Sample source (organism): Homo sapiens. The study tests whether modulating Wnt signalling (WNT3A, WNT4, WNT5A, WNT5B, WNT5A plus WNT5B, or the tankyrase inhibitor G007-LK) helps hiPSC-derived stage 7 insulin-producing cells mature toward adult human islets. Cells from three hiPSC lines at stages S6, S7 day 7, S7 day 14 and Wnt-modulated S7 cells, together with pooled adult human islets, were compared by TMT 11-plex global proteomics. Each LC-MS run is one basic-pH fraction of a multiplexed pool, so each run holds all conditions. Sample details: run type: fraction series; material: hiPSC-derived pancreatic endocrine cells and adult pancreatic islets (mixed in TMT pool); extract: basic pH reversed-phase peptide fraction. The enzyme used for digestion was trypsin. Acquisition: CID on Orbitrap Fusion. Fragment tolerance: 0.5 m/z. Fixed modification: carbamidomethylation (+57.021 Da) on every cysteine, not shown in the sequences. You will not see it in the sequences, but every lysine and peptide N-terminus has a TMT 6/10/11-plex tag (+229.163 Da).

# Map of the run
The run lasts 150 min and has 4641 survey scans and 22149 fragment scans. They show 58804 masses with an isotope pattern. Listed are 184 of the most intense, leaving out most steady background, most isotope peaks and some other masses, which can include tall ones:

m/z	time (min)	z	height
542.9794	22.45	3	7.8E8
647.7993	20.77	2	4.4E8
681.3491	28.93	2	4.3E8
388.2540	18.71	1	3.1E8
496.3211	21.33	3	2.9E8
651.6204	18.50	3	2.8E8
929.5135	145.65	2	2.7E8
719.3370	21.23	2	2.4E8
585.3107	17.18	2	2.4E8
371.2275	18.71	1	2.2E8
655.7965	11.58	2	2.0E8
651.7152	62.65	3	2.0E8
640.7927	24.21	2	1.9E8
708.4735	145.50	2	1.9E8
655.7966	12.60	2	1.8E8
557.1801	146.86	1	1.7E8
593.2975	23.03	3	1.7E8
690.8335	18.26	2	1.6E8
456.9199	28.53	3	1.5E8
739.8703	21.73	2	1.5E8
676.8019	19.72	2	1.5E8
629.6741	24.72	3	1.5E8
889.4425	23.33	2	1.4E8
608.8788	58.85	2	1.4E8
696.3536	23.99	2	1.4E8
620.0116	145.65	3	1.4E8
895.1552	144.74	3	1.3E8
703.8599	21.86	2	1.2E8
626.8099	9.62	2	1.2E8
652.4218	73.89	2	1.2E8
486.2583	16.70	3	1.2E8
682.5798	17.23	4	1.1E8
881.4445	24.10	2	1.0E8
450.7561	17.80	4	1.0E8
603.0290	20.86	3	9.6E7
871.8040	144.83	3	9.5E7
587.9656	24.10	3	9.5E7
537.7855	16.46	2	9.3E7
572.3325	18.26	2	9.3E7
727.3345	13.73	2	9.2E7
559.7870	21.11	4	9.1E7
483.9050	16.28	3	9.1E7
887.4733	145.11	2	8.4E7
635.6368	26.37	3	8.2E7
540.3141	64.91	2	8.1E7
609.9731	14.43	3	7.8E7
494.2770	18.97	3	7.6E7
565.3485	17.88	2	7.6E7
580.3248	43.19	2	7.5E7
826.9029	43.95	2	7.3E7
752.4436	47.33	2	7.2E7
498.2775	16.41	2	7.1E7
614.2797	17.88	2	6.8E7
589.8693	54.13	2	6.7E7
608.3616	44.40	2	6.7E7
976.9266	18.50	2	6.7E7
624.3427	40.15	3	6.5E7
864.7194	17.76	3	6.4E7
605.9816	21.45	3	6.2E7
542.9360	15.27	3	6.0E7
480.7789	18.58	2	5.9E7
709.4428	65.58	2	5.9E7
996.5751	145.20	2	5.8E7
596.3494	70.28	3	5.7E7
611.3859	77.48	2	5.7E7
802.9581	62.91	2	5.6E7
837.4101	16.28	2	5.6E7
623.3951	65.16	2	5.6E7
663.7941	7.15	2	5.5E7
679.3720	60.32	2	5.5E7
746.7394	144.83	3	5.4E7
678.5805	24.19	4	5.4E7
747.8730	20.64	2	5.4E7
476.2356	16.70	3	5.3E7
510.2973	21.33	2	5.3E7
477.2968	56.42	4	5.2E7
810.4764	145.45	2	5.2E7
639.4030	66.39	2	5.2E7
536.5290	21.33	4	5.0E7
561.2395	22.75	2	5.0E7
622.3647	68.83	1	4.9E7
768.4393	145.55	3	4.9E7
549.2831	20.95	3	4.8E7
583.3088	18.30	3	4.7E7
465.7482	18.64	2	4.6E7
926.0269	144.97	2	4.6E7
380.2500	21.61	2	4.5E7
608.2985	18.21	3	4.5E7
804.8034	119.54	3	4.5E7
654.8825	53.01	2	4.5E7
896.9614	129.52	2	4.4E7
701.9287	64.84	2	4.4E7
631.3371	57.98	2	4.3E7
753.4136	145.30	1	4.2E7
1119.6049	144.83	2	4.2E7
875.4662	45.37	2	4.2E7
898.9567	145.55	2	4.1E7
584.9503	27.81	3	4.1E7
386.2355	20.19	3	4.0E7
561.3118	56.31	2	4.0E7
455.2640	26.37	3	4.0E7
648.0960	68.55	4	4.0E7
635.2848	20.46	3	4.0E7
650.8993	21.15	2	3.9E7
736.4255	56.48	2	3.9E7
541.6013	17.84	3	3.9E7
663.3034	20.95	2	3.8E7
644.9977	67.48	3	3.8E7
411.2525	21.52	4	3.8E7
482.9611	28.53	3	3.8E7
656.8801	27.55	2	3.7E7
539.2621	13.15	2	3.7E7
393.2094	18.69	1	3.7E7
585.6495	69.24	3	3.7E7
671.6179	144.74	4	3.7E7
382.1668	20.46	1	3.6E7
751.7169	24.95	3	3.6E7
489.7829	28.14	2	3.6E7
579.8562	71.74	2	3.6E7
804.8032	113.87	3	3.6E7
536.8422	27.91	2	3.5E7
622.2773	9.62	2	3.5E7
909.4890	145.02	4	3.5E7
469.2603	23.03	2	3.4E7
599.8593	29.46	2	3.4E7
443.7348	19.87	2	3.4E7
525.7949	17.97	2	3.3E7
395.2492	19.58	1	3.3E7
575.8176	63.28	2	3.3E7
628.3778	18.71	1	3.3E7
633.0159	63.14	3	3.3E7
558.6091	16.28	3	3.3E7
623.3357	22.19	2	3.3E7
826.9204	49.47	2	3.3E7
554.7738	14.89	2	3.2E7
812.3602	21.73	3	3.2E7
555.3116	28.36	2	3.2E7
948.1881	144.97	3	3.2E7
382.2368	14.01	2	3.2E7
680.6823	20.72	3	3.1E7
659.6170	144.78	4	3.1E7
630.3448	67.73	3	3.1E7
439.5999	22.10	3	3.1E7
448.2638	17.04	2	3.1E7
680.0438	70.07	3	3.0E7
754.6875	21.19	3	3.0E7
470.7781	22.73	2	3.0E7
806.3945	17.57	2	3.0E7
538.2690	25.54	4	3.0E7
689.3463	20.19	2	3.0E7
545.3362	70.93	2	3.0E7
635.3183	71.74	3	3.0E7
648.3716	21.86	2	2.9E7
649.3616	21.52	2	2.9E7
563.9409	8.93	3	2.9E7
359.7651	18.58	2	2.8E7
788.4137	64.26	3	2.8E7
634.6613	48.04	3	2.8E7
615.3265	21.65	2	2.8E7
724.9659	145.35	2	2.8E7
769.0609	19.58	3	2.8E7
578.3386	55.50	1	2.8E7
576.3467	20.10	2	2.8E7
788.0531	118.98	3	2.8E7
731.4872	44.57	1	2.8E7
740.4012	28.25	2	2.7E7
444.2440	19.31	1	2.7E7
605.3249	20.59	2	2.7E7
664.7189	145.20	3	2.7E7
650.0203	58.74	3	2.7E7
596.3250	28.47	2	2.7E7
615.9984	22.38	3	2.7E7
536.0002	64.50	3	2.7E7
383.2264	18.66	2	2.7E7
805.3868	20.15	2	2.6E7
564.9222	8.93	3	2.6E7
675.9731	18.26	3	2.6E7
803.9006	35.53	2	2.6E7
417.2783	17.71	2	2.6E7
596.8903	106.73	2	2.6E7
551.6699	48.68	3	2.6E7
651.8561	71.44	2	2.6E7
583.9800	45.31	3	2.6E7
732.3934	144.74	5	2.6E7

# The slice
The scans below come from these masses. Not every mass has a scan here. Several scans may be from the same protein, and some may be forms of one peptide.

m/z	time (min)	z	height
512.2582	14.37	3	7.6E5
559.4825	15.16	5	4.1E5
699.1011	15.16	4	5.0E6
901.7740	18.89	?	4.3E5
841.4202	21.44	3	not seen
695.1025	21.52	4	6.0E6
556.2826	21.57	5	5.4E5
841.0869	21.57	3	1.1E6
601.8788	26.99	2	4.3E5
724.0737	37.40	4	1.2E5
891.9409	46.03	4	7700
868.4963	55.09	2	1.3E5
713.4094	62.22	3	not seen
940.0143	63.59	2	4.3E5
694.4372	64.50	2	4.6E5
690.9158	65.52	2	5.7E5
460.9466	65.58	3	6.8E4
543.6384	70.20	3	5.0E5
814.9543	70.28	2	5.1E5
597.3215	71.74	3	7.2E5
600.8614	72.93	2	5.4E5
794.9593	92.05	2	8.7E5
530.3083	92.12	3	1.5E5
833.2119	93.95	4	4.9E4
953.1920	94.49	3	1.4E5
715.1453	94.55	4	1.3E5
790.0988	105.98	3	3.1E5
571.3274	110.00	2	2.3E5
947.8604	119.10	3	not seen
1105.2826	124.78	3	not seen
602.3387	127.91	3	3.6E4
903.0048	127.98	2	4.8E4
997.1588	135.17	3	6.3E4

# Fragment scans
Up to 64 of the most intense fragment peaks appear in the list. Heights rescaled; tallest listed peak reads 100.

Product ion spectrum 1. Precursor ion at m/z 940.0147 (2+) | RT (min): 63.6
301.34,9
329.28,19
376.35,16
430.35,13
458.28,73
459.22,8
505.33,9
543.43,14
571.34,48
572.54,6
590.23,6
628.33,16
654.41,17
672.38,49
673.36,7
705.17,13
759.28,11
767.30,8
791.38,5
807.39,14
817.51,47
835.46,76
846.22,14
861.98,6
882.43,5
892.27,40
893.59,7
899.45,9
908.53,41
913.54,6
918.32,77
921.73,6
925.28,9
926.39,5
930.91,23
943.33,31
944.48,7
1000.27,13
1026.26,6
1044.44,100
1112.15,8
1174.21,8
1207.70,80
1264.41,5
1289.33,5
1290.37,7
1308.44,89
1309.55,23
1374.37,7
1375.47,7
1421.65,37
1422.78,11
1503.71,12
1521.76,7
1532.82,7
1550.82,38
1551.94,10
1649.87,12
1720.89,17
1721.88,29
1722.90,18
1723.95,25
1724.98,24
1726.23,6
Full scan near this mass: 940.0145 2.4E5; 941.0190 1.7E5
Peak identities:
mz,ion
376.35,y1 +K
759.28,y5
846.22,y6 +S
943.33,y7 +P
1044.44,y8 +T
1207.70,y9 +Y
1308.44,y10 +T
1421.65,y11 +I
1550.82,y12 +E
329.28,b1 +V
458.28,b2 +E
571.34,b3 +I
672.38,b4 +T
835.46,b5 +Y
1375.47,b11
1503.71,b12 +Q
1532.82,y12-H2O
654.41,b4-H2O
817.51,b5-H2O
301.34,a1
430.35,a2
543.43,a3
807.39,a5
930.91,parent-H2O²⁺
459.22,b2 13C
673.36,b4 13C
944.48,y7 13C
1309.55,y10 13C
1422.78,y11 13C
1551.94,y12 13C
Likeliest peptide: VEITYTPSD[-18.0106]GTQK
Match probability: 0.45
Close rivals: VEITYTPSDGT[-18.0106]QK (confidence 0.30); VEITYTPS[-18.0106]DGTQK (confidence 0.10)
The fragments leave the site open.
From: Isocitrate dehydrogenase [NADP] cytoplasmic (IDH1, O75874)

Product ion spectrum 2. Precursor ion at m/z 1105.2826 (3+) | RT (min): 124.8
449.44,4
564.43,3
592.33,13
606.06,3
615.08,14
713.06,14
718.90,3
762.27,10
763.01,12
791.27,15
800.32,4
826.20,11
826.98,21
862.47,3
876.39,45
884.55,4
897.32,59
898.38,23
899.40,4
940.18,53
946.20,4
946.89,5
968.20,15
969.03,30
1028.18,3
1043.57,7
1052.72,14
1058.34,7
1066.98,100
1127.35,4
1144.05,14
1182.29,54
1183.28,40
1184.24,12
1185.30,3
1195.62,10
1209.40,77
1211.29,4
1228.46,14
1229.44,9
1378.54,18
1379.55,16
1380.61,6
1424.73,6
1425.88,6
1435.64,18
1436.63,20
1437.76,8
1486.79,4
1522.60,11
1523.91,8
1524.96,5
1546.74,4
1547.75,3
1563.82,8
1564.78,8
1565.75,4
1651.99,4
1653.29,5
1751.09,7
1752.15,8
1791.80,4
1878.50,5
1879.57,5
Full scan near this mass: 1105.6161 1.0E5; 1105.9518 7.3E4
Peak identities:
mz,ion
800.32,y7
897.32,y8 +P
1182.29,y11 +PGM
1378.54,y13 +PV
1435.64,y14 +G
1043.57,y21²⁺
564.43,b8²⁺
1228.46,b9 +T
615.08,b9²⁺
1424.73,b11 +PV
713.06,b11²⁺
1523.91,b12 +V
762.27,b12²⁺
791.27,b13²⁺ +G
1651.99,b14 +A
826.98,b14²⁺
876.39,b15²⁺ +V
940.18,b16²⁺ +Q
969.03,b17²⁺ +G
1066.98,b19²⁺ +PV
1144.05,b21²⁺ +PG
1209.40,b22²⁺ +M
898.38,y8 13C
1183.28,y11 13C
1229.44,b9 13C
1379.55,y13 13C
1425.88,b11 13C
1436.63,y14 13C
1524.96,b12 13C
Likeliest peptide: KAVQGGGATPVVGAVQGPVPGMPPMTQAPR
Match probability: 0.90
From: U1 small nuclear ribonucleoprotein A (SNRPA, P09012)

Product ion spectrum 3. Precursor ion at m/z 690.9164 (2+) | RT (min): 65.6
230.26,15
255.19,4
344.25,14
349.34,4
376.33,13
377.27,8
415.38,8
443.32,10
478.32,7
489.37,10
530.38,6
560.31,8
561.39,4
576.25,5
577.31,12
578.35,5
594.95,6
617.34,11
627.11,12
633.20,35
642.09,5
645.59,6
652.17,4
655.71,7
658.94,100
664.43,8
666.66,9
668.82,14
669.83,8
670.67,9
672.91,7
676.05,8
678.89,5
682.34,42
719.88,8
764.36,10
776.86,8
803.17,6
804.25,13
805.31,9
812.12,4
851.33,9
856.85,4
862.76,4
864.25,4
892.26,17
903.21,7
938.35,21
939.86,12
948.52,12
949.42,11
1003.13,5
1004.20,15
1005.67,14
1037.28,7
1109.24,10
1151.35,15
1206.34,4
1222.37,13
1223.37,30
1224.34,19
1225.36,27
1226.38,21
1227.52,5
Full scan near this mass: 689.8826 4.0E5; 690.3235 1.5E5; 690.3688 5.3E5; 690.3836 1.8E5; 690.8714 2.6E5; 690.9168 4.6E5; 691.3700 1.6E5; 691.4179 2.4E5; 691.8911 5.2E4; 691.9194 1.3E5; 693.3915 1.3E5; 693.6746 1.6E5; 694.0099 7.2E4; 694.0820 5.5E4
Peak identities:
mz,ion
376.33,y1 +K
489.37,y2 +L
851.33,y5 +SFQ
938.35,y6 +S
344.25,b1 +N
443.32,b2 +V
530.38,b3 +S
892.26,b6 +SFQ
1005.67,b7 +L
415.38,a2
617.34,y3 or b4
764.36,b5 or y4
682.34,parent-H2O²⁺
Likeliest peptide: NVSSFQLK
Match probability: 0.99
From: SWI/SNF-related matrix-associated actin-dependent regulator of chromatin subfamily A member 1 (SMARCA1, P28370)

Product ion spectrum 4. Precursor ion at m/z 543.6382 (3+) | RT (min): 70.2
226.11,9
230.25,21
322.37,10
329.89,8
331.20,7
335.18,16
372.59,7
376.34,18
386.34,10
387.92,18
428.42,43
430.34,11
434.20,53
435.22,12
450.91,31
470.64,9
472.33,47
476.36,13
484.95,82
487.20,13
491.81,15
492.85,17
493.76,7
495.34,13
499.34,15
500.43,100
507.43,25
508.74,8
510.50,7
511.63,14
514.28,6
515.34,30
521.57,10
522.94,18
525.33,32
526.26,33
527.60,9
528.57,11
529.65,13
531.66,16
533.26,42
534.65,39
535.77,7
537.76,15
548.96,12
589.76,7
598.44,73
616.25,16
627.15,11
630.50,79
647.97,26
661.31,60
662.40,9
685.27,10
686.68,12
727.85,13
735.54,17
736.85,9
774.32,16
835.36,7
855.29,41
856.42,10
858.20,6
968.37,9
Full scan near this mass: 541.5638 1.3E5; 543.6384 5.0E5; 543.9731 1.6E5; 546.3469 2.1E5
Peak identities:
mz,ion
335.18,y2 +CR
434.20,y3 +V
533.26,y4 +V
661.31,y5 +Q
331.20,y5²⁺
774.32,y6 +I
387.92,y6²⁺
500.43,y8²⁺ +PQ
428.42,b6²⁺
484.95,b7²⁺ +I
548.96,b8²⁺ +Q
598.44,b9²⁺ +V
647.97,b10²⁺ +V
727.85,b11²⁺ +C
515.34,y4-H2O
537.76,parent-H2O³⁺
435.22,y3 13C
662.40,y5 13C
Likeliest peptide: GLTEPQIQVVCR
Match probability: 0.99
From: Serine/threonine-protein kinase 10 (STK10, O94804)

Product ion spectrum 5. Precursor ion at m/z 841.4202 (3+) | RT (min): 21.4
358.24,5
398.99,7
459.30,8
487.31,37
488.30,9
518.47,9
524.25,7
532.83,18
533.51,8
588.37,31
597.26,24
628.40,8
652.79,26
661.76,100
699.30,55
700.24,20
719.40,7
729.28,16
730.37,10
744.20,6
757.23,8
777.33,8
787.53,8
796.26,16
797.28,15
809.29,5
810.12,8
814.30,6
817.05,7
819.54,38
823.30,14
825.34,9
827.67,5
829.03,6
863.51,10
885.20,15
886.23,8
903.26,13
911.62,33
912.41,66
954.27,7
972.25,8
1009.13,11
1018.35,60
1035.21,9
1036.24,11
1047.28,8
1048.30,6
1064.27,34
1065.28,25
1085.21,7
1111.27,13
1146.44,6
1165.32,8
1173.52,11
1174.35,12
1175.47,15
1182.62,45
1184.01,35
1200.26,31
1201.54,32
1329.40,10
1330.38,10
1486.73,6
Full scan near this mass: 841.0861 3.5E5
Peak identities:
mz,ion
1064.27,y8
532.83,y8²⁺
661.76,y10²⁺ +EQ
912.41,y15²⁺
1018.35,y17²⁺ +PD
1111.27,y19²⁺ +GE
358.24,b2 +AG
487.31,b3 +E
699.30,b5 +PD
885.20,b7 +GE
972.25,b8 +S
1200.26,b10 +LD
1329.40,b11 +E
729.28,b12²⁺ +Q
863.51,y6-NH3
1175.47,y9-NH3
954.27,b8-H2O
459.30,a3
488.30,b3 13C
700.24,b5 13C
886.23,b7 13C
1065.28,y8 13C
1330.38,b11 13C
Likeliest peptide: AGEPDGESLDEQPSSSSSKR at M+1
Match probability: 0.90
Close rivals: AGEPDGESLDEQ[+0.9840]PSSSSSKR (confidence 0.10)
The 1 Da shift has two readings: isotope or deamidation.
From: Cdc42 effector protein 4 (CDC42EP4, Q9H3Q1)

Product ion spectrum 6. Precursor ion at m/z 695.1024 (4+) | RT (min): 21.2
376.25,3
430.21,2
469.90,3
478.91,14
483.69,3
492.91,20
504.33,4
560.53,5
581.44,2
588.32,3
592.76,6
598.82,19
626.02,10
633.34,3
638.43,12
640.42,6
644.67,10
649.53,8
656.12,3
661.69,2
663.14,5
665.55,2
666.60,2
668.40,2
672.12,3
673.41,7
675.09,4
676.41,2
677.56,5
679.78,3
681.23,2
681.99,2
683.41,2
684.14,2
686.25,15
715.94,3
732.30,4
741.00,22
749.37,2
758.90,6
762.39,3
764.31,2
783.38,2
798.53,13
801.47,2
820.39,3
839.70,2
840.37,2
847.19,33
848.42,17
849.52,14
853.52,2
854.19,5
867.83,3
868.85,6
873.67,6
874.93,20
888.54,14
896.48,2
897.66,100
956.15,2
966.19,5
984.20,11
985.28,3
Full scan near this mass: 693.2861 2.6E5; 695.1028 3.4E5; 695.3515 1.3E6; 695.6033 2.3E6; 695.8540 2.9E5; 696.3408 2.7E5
Peak identities:
mz,ion
376.25,y1 +K
504.33,y2 +Q
633.34,y3 +E
762.39,y4 +E
626.02,y6²⁺ +MK
741.00,y8²⁺ +TE
798.53,y9²⁺ +D
897.66,y11²⁺ +PT
598.82,y11³⁺
644.67,y12³⁺ +H
430.21,b2 +AE
588.32,b4 +AS
732.30,b6 +SG
847.19,b7 +D
492.91,b8²⁺ +H
649.53,b11²⁺ +PTD
888.54,y11-H2O²⁺
Likeliest peptide: AEASSGDHPTDTEMKEEQK
Match probability: 0.99
From: Peptidyl-prolyl cis-trans isomerase FKBP4 (FKBP4, Q02790)

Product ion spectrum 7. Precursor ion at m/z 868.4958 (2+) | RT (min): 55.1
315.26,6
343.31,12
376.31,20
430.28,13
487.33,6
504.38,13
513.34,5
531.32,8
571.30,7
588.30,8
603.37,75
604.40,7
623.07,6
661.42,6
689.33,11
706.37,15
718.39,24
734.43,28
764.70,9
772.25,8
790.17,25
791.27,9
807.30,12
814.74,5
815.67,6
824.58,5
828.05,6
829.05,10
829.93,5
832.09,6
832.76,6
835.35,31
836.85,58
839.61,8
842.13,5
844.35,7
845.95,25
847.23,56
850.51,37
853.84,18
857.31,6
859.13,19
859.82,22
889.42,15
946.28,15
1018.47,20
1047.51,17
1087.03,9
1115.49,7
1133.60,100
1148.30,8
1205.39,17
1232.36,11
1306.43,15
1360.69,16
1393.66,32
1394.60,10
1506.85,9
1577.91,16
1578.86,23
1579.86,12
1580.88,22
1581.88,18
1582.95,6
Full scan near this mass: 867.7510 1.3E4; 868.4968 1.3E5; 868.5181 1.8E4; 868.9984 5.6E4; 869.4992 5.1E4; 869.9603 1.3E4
Peak identities:
mz,ion
376.31,y1 +K
504.38,y2 +Q
603.37,y3 +V
718.39,y4 +D
847.23,y5 +E
946.28,y6 +V
1047.51,y7 +T
1205.39,y9 +GT
1306.43,y10 +T
1393.66,y11 +S
343.31,b1 +L
430.28,b2 +S
531.32,b3 +T
588.30,b4 +G
689.33,b5 +T
790.17,b6 +T
889.42,b7 +V
1018.47,b8 +E
1133.60,b9 +D
1232.36,b10 +V
1360.69,b11 +Q
487.33,y2-NH3
513.34,b3-H2O
571.30,b4-NH3
772.25,b6-H2O
1115.49,b9-H2O
315.26,a1
661.42,a5
604.40,y3 13C
791.27,b6 13C
1394.60,y11 13C
Likeliest peptide: LSTGTTVEDVQK
Match probability: 0.99
From: Pleckstrin homology-like domain family B member 2 (PHLDB2, Q86SQ0)

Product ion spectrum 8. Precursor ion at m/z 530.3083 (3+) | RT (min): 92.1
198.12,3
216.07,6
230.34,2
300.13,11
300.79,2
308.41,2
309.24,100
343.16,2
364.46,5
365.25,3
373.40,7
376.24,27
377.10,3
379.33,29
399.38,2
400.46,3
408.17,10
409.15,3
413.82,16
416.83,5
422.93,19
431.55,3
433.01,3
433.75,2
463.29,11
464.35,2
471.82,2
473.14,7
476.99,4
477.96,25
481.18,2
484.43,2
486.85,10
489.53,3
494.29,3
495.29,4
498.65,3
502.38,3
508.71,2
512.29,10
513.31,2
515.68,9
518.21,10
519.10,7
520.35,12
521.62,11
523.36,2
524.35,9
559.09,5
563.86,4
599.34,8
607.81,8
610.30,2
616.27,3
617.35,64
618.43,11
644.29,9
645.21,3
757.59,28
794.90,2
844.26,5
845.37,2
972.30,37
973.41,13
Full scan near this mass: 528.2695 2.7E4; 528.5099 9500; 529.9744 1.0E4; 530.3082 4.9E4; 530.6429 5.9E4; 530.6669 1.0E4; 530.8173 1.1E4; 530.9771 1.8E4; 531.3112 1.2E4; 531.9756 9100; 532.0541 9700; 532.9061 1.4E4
Peak identities:
mz,ion
376.24,y1 +K
463.29,y2 +S
520.35,y3 +G
617.35,y4 +P
309.24,y4²⁺
373.40,y5²⁺ +Q
416.83,y6²⁺ +S
343.16,b1 +I
644.29,b3 +WD
379.33,b4²⁺ +I
422.93,b5²⁺ +S
486.85,b6²⁺ +Q
563.86,b8²⁺ +PG
502.38,y3-H2O
599.34,y4-H2O
512.29,b2-NH3
413.82,b5-H2O²⁺
477.96,b6-H2O²⁺
616.27,a3
408.17,y6-NH3²⁺ or y6-H2O²⁺
524.35,parent-H2O³⁺
377.10,y1 13C
513.31,b2-NH3 13C
618.43,y4 13C
645.21,b3 13C
Likeliest peptide: IWDISQPGSK
Match probability: 0.99
From: Isoform 3 of Transducin-like enhancer protein 3 (TLE3, Q04726-3) (or a close relative)

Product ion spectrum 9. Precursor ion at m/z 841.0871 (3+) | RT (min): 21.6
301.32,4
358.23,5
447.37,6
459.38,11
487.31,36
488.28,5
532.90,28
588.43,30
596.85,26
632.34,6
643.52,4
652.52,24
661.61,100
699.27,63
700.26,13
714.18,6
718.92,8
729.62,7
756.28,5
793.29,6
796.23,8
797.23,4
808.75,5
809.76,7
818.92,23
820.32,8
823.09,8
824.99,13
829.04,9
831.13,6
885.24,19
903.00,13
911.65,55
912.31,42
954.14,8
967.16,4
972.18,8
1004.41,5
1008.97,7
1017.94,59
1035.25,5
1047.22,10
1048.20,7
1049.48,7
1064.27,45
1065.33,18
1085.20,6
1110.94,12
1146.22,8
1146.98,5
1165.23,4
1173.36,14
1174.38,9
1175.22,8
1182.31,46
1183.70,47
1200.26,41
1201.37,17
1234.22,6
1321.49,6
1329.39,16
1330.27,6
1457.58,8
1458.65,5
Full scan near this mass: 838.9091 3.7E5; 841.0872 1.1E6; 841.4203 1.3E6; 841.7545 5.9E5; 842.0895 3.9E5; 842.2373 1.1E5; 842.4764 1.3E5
Peak identities:
mz,ion
793.29,y5
1064.27,y8 +PSS
532.90,y8²⁺
596.85,y9²⁺ +Q
1321.49,y10 +E
661.61,y10²⁺
718.92,y11²⁺ +D
818.92,y13²⁺ +SL
911.65,y15²⁺ +GE
1017.94,y17²⁺ +PD
1110.94,y19²⁺ +GE
358.23,b2 +AG
487.31,b3 +E
699.27,b5 +PD
756.28,b6 +G
885.24,b7 +E
972.18,b8 +S
1085.20,b9 +L
1200.26,b10 +D
1329.39,b11 +E
1457.58,b12 +Q
809.76,y13-H2O²⁺
903.00,y15-H2O²⁺
1008.97,y17-H2O²⁺
1182.31,b10-H2O
652.52,y10-H2O²⁺ or y10-NH3²⁺
488.28,b3 13C
700.26,b5 13C
1065.33,y8 13C
1201.37,b10 13C
1330.27,b11 13C
1458.65,b12 13C
Likeliest peptide: AGEPDGESLDEQPSSSSSKR
Match probability: 0.99
From: Cdc42 effector protein 4 (CDC42EP4, Q9H3Q1)

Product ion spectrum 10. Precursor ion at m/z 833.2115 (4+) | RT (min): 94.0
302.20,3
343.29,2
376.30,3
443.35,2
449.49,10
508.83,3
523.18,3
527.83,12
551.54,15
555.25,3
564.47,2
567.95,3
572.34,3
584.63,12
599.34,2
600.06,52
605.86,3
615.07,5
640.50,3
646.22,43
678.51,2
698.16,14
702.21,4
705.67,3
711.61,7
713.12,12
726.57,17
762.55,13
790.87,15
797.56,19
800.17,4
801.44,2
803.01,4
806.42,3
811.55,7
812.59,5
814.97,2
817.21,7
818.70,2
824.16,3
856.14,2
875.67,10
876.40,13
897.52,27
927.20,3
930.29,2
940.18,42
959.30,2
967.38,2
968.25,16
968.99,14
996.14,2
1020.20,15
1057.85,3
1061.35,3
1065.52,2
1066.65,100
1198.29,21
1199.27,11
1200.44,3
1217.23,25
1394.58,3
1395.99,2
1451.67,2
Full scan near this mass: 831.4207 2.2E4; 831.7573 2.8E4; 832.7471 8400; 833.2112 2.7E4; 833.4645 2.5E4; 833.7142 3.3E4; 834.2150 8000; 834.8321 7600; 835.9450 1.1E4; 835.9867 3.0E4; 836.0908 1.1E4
Compared with scan 2, this peptide measures about 15.99 Da heavier. Recurring here: scan 2's b9²⁺, b11²⁺, b12²⁺, b15²⁺, b16²⁺, b17²⁺, b19²⁺ and y8. Shifted by that mass, divided by the ion's charge: scan 2's b22²⁺ to 1217.23, y11 to 1198.29, y13 to 1394.58, y14 to 1451.67.
Peak identities:
mz,ion
343.29,y3 +APR
572.34,y5 +TQ
897.52,y8 +PPM
449.49,y8²⁺
551.54,y10²⁺ +GM[+15.9949]
1198.29,y11 +P
600.06,y11²⁺
1394.58,y13 +PV
698.16,y13²⁺
1451.67,y14 +G
726.57,y14²⁺
875.67,y17²⁺ +AVQ
443.35,b4²⁺
615.07,b9²⁺
713.12,b11²⁺ +PV
762.55,b12²⁺ +V
876.40,b15²⁺ +GAV
940.18,b16²⁺ +Q
968.99,b17²⁺ +G
1066.65,b19²⁺ +PV
1217.23,b22²⁺ +PGM[+15.9949]
640.50,b2-H2O
790.87,y15²⁺ or b13²⁺
1199.27,y11 13C
Likeliest peptide: KAVQGGGATPVVGAVQGPVPGM[+15.9949]PPMTQAPR
Match probability: 0.99
From: U1 small nuclear ribonucleoprotein A (SNRPA, P09012)

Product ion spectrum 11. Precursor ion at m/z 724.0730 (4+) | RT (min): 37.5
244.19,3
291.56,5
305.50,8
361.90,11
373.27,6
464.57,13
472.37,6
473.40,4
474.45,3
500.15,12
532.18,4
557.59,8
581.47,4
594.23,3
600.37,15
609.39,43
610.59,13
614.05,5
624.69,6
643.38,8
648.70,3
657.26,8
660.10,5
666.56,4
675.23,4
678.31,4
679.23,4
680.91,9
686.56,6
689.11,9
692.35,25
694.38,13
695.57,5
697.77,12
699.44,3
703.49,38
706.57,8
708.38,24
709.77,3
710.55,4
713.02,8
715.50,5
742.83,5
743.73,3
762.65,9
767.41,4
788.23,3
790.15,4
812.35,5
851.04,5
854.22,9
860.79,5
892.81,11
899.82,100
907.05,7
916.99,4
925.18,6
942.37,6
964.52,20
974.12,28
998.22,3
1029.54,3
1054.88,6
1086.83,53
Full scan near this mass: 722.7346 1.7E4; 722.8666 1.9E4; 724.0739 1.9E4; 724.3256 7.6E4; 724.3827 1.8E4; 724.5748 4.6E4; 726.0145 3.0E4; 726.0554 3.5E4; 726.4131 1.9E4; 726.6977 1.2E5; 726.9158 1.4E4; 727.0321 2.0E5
Peak identities:
mz,ion
767.41,y7
854.22,y8 +S
812.35,y15²⁺
892.81,y16²⁺ +C
974.12,y17²⁺ +Y
692.35,y18³⁺ +Q
1086.83,y19²⁺ +P
762.65,y20³⁺ +I
472.37,b2 +NQ
609.39,b3 +H
305.50,b3²⁺
361.90,b4²⁺ +I
680.91,b15³⁺
694.38,a4
610.59,b3 13C
Likeliest peptide: NQHIPQYCGSCWAHASTSAM[+15.9949]ADR
Match probability: 0.98
From: Cathepsin Z (CTSZ, Q9UBR2)

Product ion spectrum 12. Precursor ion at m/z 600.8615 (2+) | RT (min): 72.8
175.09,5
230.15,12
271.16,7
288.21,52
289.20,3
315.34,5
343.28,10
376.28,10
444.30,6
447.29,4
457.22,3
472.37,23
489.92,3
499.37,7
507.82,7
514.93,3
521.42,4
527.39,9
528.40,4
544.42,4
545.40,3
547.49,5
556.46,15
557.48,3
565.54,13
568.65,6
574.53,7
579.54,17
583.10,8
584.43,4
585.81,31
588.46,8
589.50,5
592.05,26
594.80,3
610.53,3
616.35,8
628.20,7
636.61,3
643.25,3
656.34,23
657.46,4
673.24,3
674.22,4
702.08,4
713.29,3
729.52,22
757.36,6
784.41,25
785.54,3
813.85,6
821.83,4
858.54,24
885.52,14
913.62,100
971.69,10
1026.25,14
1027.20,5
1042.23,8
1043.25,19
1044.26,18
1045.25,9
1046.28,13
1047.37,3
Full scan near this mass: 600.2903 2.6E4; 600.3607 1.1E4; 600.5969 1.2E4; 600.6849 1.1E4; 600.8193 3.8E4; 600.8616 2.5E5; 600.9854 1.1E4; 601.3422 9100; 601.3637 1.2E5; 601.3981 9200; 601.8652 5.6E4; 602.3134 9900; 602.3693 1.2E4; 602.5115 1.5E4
Peak identities:
mz,ion
175.09,y1 +R
288.21,y2 +L
616.35,y5 +AQE
729.52,y6 +L
858.54,y7 +E
343.28,b1 +L
472.37,b2 +E
656.34,b4 +LA
784.41,b5 +Q
913.62,b6 +E
271.16,y2-NH3
527.39,y4-H2O
315.34,a1
444.30,a2
885.52,a6
592.05,parent-H2O²⁺
657.46,b4 13C
785.54,b5 13C
Likeliest peptide: LELAQELR
Match probability: 0.99
From: Cullin-7 (CUL7, Q14999)

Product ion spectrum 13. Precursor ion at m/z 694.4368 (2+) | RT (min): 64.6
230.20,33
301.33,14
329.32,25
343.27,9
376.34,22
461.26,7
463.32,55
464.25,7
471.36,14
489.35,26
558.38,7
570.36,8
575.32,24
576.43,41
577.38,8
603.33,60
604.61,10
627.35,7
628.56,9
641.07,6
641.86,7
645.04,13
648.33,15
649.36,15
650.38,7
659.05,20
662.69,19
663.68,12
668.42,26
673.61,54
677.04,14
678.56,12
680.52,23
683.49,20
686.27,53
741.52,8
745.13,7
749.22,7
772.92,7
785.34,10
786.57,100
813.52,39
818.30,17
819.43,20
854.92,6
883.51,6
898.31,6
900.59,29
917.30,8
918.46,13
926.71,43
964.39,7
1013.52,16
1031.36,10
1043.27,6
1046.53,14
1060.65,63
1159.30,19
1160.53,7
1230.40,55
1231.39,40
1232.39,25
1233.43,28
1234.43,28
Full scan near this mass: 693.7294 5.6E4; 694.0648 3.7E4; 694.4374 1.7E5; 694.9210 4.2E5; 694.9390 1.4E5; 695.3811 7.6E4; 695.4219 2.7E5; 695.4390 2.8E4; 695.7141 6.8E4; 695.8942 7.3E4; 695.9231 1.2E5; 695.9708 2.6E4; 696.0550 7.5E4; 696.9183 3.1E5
Peak identities:
mz,ion
376.34,y1 +K
648.33,y5
818.30,y7 +GL
343.27,b1 +I
471.36,b2 +Q
570.36,b3 +V
627.35,b4 +G
900.59,y8-NH3
686.27,parent-NH3²⁺
Likeliest peptide: IQVGLGASGK
Match probability: 0.70
Close rivals: IQQSVLNK (confidence 0.05)
Different peptides fit this precursor.
From: Cullin-7 (CUL7, Q14999), if the peptide is right

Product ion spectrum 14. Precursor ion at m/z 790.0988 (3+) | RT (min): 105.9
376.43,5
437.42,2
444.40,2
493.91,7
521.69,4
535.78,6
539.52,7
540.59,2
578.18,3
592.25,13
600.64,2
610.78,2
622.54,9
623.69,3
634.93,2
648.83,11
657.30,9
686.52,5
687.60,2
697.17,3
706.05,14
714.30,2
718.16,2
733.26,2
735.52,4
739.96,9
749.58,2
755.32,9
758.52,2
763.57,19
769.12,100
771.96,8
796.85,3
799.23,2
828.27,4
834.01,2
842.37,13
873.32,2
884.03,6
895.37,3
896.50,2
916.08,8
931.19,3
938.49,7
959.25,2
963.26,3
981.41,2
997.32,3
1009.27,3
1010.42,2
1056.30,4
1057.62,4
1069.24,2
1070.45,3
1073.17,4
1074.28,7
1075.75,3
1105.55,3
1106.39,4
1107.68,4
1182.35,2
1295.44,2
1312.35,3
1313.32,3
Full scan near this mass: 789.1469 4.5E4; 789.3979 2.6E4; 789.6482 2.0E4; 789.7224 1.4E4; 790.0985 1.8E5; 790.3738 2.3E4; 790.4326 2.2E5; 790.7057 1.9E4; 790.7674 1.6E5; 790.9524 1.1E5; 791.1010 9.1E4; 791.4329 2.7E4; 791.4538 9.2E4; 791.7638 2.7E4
Peak identities:
mz,ion
376.43,y1 +K
539.52,y2 +Y
686.52,y3 +M[+15.9949]
963.26,y14²⁺
444.40,b2 +VD
600.64,b3 +R
592.25,b9²⁺
648.83,b10²⁺ +L
842.37,b13²⁺ +NCL
997.32,b15²⁺ +M[+15.9949]Y
540.59,y2 13C
687.60,y3 13C
Likeliest peptide: VDREGSPVLLNCLM[+15.9949]YK
Match probability: 0.99
From: Dolichyl-diphosphooligosaccharide--protein glycosyltransferase subunit STT3A (STT3A, P46977)

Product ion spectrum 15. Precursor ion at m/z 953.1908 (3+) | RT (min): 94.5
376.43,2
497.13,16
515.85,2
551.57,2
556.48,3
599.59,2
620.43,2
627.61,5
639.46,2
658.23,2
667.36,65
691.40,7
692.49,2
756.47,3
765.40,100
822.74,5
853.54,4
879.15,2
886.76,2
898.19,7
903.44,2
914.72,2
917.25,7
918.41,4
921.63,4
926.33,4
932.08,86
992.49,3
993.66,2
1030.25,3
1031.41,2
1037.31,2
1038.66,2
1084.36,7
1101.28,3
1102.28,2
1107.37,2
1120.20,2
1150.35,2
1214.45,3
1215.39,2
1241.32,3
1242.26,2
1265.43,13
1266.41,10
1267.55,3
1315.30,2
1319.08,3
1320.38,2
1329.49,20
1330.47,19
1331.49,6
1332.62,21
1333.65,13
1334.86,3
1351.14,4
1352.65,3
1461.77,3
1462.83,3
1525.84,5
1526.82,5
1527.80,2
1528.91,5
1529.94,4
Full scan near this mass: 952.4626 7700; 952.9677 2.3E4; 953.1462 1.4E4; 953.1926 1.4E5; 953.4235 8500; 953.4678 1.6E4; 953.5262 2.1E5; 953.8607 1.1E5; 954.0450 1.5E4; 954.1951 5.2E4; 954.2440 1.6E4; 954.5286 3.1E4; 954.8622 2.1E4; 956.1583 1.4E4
Peak identities:
mz,ion
921.63,y4
992.49,y5 +A
497.13,y5²⁺
1332.62,y8 +PQD
667.36,y8²⁺
1528.91,y10 +PV
765.40,y10²⁺
879.15,y12²⁺ +LD
914.72,y13²⁺ +A
1241.32,y20²⁺
691.40,b5
917.25,b7 +PE
1030.25,b8 +L
1214.45,b10 +AL
1329.49,b11 +D
1525.84,b13 +PV
692.49,b5 13C
918.41,b7 13C
993.66,y5 13C
1031.41,b8 13C
1215.39,b10 13C
1330.47,b11 13C
1333.65,y8 13C
1526.82,b13 13C
1529.94,y10 13C
Likeliest peptide: M[+15.9949]GGEAPELALDPVPQDASTKK
Match probability: 0.99
From: Apoptosis regulator BAX (BAX, Q07812)

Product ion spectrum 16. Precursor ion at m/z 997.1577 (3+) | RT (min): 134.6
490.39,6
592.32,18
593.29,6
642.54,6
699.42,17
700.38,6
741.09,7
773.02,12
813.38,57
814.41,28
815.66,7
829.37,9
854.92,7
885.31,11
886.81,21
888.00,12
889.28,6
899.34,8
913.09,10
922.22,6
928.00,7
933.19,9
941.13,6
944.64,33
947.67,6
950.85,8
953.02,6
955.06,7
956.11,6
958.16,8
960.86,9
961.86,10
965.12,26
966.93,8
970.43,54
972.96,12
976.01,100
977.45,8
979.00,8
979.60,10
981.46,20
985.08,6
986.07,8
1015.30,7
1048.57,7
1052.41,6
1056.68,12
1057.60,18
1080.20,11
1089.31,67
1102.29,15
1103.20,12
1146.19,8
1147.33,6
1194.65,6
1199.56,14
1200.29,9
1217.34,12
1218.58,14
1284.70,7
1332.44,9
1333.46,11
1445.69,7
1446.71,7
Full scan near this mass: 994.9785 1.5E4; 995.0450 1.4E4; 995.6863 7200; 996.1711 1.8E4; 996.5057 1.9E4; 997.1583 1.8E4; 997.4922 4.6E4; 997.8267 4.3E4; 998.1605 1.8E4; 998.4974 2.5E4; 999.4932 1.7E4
Peak identities:
mz,ion
813.38,y7
1015.30,y9 +SD
1217.34,y11 +DS
1332.44,y12 +D
1445.69,y13 +L
922.22,y16²⁺ +HNM[+15.9949]
972.96,y17²⁺ +T
592.32,b3 +QSF
885.31,b6 +PPV
773.02,b11²⁺
829.37,b12²⁺ +L
886.81,b13²⁺ +D
944.64,b14²⁺ +D
1089.31,b17²⁺ +SSD
979.00,b15-H2O²⁺
699.42,b10²⁺ or y6-NH3
1102.29,y10 or y19²⁺
1199.56,y21²⁺ or y11-H2O
593.29,b3 13C
814.41,y7 13C
1446.71,y13 13C
Likeliest peptide: QSFPPVCTHNM[+15.9949]LDDSSDPILTTIR
Match probability: 0.99
From: Glycogen [starch] synthase, muscle (GYS1, P13807)

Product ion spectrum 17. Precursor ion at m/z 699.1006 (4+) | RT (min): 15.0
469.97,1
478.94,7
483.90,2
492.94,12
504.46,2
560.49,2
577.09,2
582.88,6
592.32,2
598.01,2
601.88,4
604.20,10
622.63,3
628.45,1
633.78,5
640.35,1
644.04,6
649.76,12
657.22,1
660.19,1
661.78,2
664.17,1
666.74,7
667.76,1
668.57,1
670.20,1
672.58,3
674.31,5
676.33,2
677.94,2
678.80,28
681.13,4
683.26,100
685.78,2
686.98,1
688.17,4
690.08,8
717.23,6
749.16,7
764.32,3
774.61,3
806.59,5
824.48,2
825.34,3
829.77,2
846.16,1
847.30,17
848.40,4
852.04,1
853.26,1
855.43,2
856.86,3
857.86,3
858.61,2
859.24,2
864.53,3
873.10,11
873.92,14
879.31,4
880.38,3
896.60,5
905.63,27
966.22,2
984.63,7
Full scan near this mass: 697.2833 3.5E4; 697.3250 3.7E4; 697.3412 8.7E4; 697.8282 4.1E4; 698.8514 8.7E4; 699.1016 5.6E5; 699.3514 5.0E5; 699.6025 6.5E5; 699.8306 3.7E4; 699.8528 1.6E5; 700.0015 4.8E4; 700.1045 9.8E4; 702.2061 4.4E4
Against scan 6, this peptide measures about 15.99 Da heavier. Recurring here: that scan's b7 and b8²⁺. Shifted by that mass, divided by the ion's charge: scan 6's y9²⁺ to 806.59, y11²⁺ to 905.63, y11³⁺ to 604.20.
Peak identities:
mz,ion
806.59,y9²⁺
905.63,y11²⁺ +PT
604.20,y11³⁺
847.30,b7
984.63,b8 +H
492.94,b8²⁺
649.76,b11²⁺ or y12³⁺
848.40,b7 13C
Likeliest peptide: AEASSGDHPTDTEM[+15.9949]KEEQK
Match probability: 0.99
From: Peptidyl-prolyl cis-trans isomerase FKBP4 (FKBP4, Q02790)

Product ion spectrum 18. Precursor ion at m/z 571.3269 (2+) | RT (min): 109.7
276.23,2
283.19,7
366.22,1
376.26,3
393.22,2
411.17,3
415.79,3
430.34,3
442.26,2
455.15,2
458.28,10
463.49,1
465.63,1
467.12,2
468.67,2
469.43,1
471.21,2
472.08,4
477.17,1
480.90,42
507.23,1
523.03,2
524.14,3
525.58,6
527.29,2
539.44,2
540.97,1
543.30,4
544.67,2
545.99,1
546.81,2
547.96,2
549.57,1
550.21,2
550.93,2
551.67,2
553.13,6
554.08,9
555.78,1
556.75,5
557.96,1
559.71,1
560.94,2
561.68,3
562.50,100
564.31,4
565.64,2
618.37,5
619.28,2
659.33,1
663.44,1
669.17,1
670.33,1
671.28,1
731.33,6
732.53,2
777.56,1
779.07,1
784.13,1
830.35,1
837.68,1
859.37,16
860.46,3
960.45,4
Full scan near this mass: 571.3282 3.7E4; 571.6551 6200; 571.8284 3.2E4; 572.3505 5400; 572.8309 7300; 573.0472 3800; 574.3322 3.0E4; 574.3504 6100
Peak identities: no ion series assigned
Likeliest peptide: unassigned

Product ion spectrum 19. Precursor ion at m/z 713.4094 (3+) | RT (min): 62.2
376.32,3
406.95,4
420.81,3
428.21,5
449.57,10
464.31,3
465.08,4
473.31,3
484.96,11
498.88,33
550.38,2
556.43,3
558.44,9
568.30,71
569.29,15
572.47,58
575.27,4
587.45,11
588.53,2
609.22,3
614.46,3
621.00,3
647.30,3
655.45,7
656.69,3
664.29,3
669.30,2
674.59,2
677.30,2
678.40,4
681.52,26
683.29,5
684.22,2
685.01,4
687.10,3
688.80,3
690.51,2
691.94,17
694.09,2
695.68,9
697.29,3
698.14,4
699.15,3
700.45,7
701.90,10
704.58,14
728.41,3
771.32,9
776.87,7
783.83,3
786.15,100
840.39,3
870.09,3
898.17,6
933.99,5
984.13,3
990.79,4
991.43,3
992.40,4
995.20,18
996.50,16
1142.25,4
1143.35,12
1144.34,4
Peak identities:
mz,ion
568.30,y5
683.29,y6 +D
898.17,y8 +SQ
449.57,y8²⁺
995.20,y9 +P
587.45,b1 +K
840.39,b4 +PGV
996.50,b6 +GV
498.88,b6²⁺
1143.35,b7 +F
572.47,b7²⁺
664.29,b9²⁺ +PS
786.15,b11²⁺ +QD
933.99,b14²⁺ +PAQ
569.29,y5 13C
588.53,b1 13C
1144.34,b7 13C
Likeliest peptide: KPGVGVFPSQDPAQPR
Match probability: 0.99
From: Isoform 2 of Synergin gamma (SYNRG, Q9UMZ2-3) (or a close relative)

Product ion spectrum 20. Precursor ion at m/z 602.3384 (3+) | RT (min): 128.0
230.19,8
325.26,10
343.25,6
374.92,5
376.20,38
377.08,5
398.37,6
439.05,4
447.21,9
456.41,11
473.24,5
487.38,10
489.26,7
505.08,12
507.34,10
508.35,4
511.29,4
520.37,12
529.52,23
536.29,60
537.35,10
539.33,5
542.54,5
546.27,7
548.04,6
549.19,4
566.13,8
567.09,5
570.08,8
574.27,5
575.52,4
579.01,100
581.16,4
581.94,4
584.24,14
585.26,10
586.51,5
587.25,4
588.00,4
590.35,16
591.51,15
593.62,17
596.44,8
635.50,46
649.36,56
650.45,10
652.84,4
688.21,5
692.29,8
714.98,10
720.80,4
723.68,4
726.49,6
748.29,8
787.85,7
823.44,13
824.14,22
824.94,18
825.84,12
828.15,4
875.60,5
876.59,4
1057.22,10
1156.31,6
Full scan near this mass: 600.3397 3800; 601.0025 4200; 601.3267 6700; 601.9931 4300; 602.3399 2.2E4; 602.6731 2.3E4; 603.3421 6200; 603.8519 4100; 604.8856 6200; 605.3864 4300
Peak identities:
mz,ion
376.20,y1 +K
536.29,y2 +C
649.36,y3 +I
325.26,y3²⁺
748.29,y4 +V
489.26,y6²⁺ +TQ
590.35,y8²⁺ +DS
343.25,b1 +I
529.52,b7²⁺
579.01,b8²⁺ +V
635.50,b9²⁺ +I
456.41,b6-H2O²⁺
520.37,b7-H2O²⁺
377.08,y1 13C
537.35,y2 13C
650.45,y3 13C
Likeliest peptide: IPWDSTQVICK
Match probability: 0.99
From: Podocalyxin-like protein 2 (PODXL2, Q9NZ53)

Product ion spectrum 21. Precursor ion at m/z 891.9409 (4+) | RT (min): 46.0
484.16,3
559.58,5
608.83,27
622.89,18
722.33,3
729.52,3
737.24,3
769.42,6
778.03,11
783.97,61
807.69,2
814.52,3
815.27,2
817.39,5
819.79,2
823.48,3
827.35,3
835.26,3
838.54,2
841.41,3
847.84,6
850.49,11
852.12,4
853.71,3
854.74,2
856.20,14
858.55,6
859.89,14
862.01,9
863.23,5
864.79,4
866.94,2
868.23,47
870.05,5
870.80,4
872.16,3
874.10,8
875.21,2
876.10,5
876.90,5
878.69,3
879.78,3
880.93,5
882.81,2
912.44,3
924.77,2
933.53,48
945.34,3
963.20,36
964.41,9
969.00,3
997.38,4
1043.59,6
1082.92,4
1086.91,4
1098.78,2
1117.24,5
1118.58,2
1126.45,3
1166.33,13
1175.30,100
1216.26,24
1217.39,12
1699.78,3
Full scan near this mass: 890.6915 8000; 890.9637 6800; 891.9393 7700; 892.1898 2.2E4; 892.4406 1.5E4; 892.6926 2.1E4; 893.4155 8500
Peak identities: no ion series assigned
Likeliest peptide: not identified

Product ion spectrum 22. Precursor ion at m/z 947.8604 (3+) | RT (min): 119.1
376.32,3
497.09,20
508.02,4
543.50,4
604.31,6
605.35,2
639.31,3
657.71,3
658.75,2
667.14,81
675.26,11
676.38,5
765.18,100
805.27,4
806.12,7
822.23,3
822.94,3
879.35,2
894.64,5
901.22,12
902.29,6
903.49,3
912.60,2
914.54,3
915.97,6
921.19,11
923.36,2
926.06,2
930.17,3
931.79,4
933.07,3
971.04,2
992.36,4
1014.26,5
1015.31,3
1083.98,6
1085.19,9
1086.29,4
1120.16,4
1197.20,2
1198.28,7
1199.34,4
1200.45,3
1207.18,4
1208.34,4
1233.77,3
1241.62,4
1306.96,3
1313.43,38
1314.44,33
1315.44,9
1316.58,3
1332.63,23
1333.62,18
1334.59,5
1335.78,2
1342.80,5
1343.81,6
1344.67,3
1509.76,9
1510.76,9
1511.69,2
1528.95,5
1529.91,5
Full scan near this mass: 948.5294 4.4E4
Compared with scan 15, the neutral mass is about 15.99 Da lighter. Shared peaks include that scan's y4, y5, y5²⁺, y8, y8²⁺, y10²⁺ and y13²⁺. Moved by the same mass: scan 15's b5 to 675.26, b7 to 901.22, b8 to 1014.26, b11 to 1313.43, b13 to 1509.76.
Peak identities:
mz,ion
921.19,y4
992.36,y5 +A
497.09,y5²⁺
1332.63,y8 +PQD
667.14,y8²⁺
765.18,y10²⁺ +PV
914.54,y13²⁺ +ALD
971.04,y14²⁺ +L
1083.98,y16²⁺ +PE
675.26,b5
901.22,b7 +PE
1014.26,b8 +L
1085.19,b9 +A
1313.43,b11 +LD
1509.76,b13 +PV
676.38,b5 13C
902.29,b7 13C
1015.31,b8 13C
1086.29,b9 13C
1314.44,b11 13C
1333.62,y8 13C
1510.76,b13 13C
Likeliest peptide: MGGEAPELALDPVPQDASTKK
Match probability: 0.99
From: Apoptosis regulator BAX (BAX, Q07812)

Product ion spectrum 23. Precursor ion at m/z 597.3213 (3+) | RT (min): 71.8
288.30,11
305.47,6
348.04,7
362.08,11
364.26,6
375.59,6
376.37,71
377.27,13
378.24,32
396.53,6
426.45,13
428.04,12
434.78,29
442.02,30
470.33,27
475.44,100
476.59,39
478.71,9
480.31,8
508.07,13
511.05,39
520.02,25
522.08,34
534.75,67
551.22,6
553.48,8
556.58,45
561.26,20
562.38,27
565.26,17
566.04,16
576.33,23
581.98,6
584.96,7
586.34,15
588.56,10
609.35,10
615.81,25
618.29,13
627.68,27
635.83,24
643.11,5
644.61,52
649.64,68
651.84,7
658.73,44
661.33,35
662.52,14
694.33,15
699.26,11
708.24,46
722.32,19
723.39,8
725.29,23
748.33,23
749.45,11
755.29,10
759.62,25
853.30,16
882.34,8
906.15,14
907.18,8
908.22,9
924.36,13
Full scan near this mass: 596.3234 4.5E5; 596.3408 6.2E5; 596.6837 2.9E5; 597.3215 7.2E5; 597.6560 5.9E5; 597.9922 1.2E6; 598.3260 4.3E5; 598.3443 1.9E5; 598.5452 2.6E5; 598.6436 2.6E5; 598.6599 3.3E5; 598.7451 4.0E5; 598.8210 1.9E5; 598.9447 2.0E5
Peak identities:
mz,ion
376.37,y1 +K
475.44,y2 +V
661.33,y3 +W
748.33,y4 +S
534.75,y6²⁺ +CC
480.31,b2 +LH
609.35,b3 +E
305.47,b3²⁺
722.32,b4 +I
882.34,b5 +C
442.02,b5²⁺
522.08,b6²⁺ +C
565.26,b7²⁺ +S
658.73,b8²⁺ +W
708.24,b9²⁺ +V
377.27,y1 13C
476.59,y2 13C
662.52,y3 13C
723.39,b4 13C
749.45,y4 13C
Likeliest peptide: LHEICCSWVK
Match probability: 0.99
From: Protein phosphatase 1E (PPM1E, Q8WY54)

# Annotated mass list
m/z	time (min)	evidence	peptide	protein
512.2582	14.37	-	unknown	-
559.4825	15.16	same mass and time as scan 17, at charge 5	AEASSGDHPTDTEM[+15.9949]KEEQK	FKBP4
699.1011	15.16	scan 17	AEASSGDHPTDTEM[+15.9949]KEEQK	FKBP4
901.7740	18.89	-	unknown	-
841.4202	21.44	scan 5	AGEPDGESLDEQPSSSSSKR at M+1	CDC42EP4
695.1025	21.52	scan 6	AEASSGDHPTDTEMKEEQK	FKBP4
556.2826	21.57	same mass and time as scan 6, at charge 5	AEASSGDHPTDTEMKEEQK	FKBP4
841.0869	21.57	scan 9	AGEPDGESLDEQPSSSSSKR	CDC42EP4
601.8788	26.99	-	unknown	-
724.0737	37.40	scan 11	NQHIPQYCGSCWAHASTSAM[+15.9949]ADR	CTSZ
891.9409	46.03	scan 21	unknown	-
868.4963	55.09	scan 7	LSTGTTVEDVQK	PHLDB2
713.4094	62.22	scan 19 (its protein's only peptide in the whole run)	KPGVGVFPSQDPAQPR	SYNRG (or a close relative) (rests on one peptide)
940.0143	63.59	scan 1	VEITYTPSD[-18.0106]GTQK (site uncertain)	IDH1
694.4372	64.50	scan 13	IQVGLGASGK (uncertain)	CUL7, if the peptide is right
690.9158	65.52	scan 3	NVSSFQLK	SMARCA1
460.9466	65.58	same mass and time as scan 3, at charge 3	NVSSFQLK	SMARCA1
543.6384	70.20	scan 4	GLTEPQIQVVCR	STK10
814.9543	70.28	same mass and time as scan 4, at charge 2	GLTEPQIQVVCR	STK10
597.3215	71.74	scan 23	LHEICCSWVK	PPM1E
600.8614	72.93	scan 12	LELAQELR	CUL7
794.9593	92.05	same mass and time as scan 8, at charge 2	IWDISQPGSK	TLE3 (or a close relative)
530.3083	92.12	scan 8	IWDISQPGSK	TLE3 (or a close relative)
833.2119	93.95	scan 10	KAVQGGGATPVVGAVQGPVPGM[+15.9949]PPMTQAPR	SNRPA
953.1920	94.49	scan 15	M[+15.9949]GGEAPELALDPVPQDASTKK	BAX
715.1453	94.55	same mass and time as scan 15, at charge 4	M[+15.9949]GGEAPELALDPVPQDASTKK	BAX
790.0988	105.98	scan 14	VDREGSPVLLNCLM[+15.9949]YK	STT3A
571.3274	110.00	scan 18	unknown	-
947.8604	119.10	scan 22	MGGEAPELALDPVPQDASTKK	BAX
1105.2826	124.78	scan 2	KAVQGGGATPVVGAVQGPVPGMPPMTQAPR	SNRPA
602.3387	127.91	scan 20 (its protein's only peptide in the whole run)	IPWDSTQVICK	PODXL2 (rests on one peptide)
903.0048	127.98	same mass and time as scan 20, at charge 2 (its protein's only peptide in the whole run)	IPWDSTQVICK	PODXL2 (rests on one peptide)
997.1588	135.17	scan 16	QSFPPVCTHNM[+15.9949]LDDSSDPILTTIR	GYS1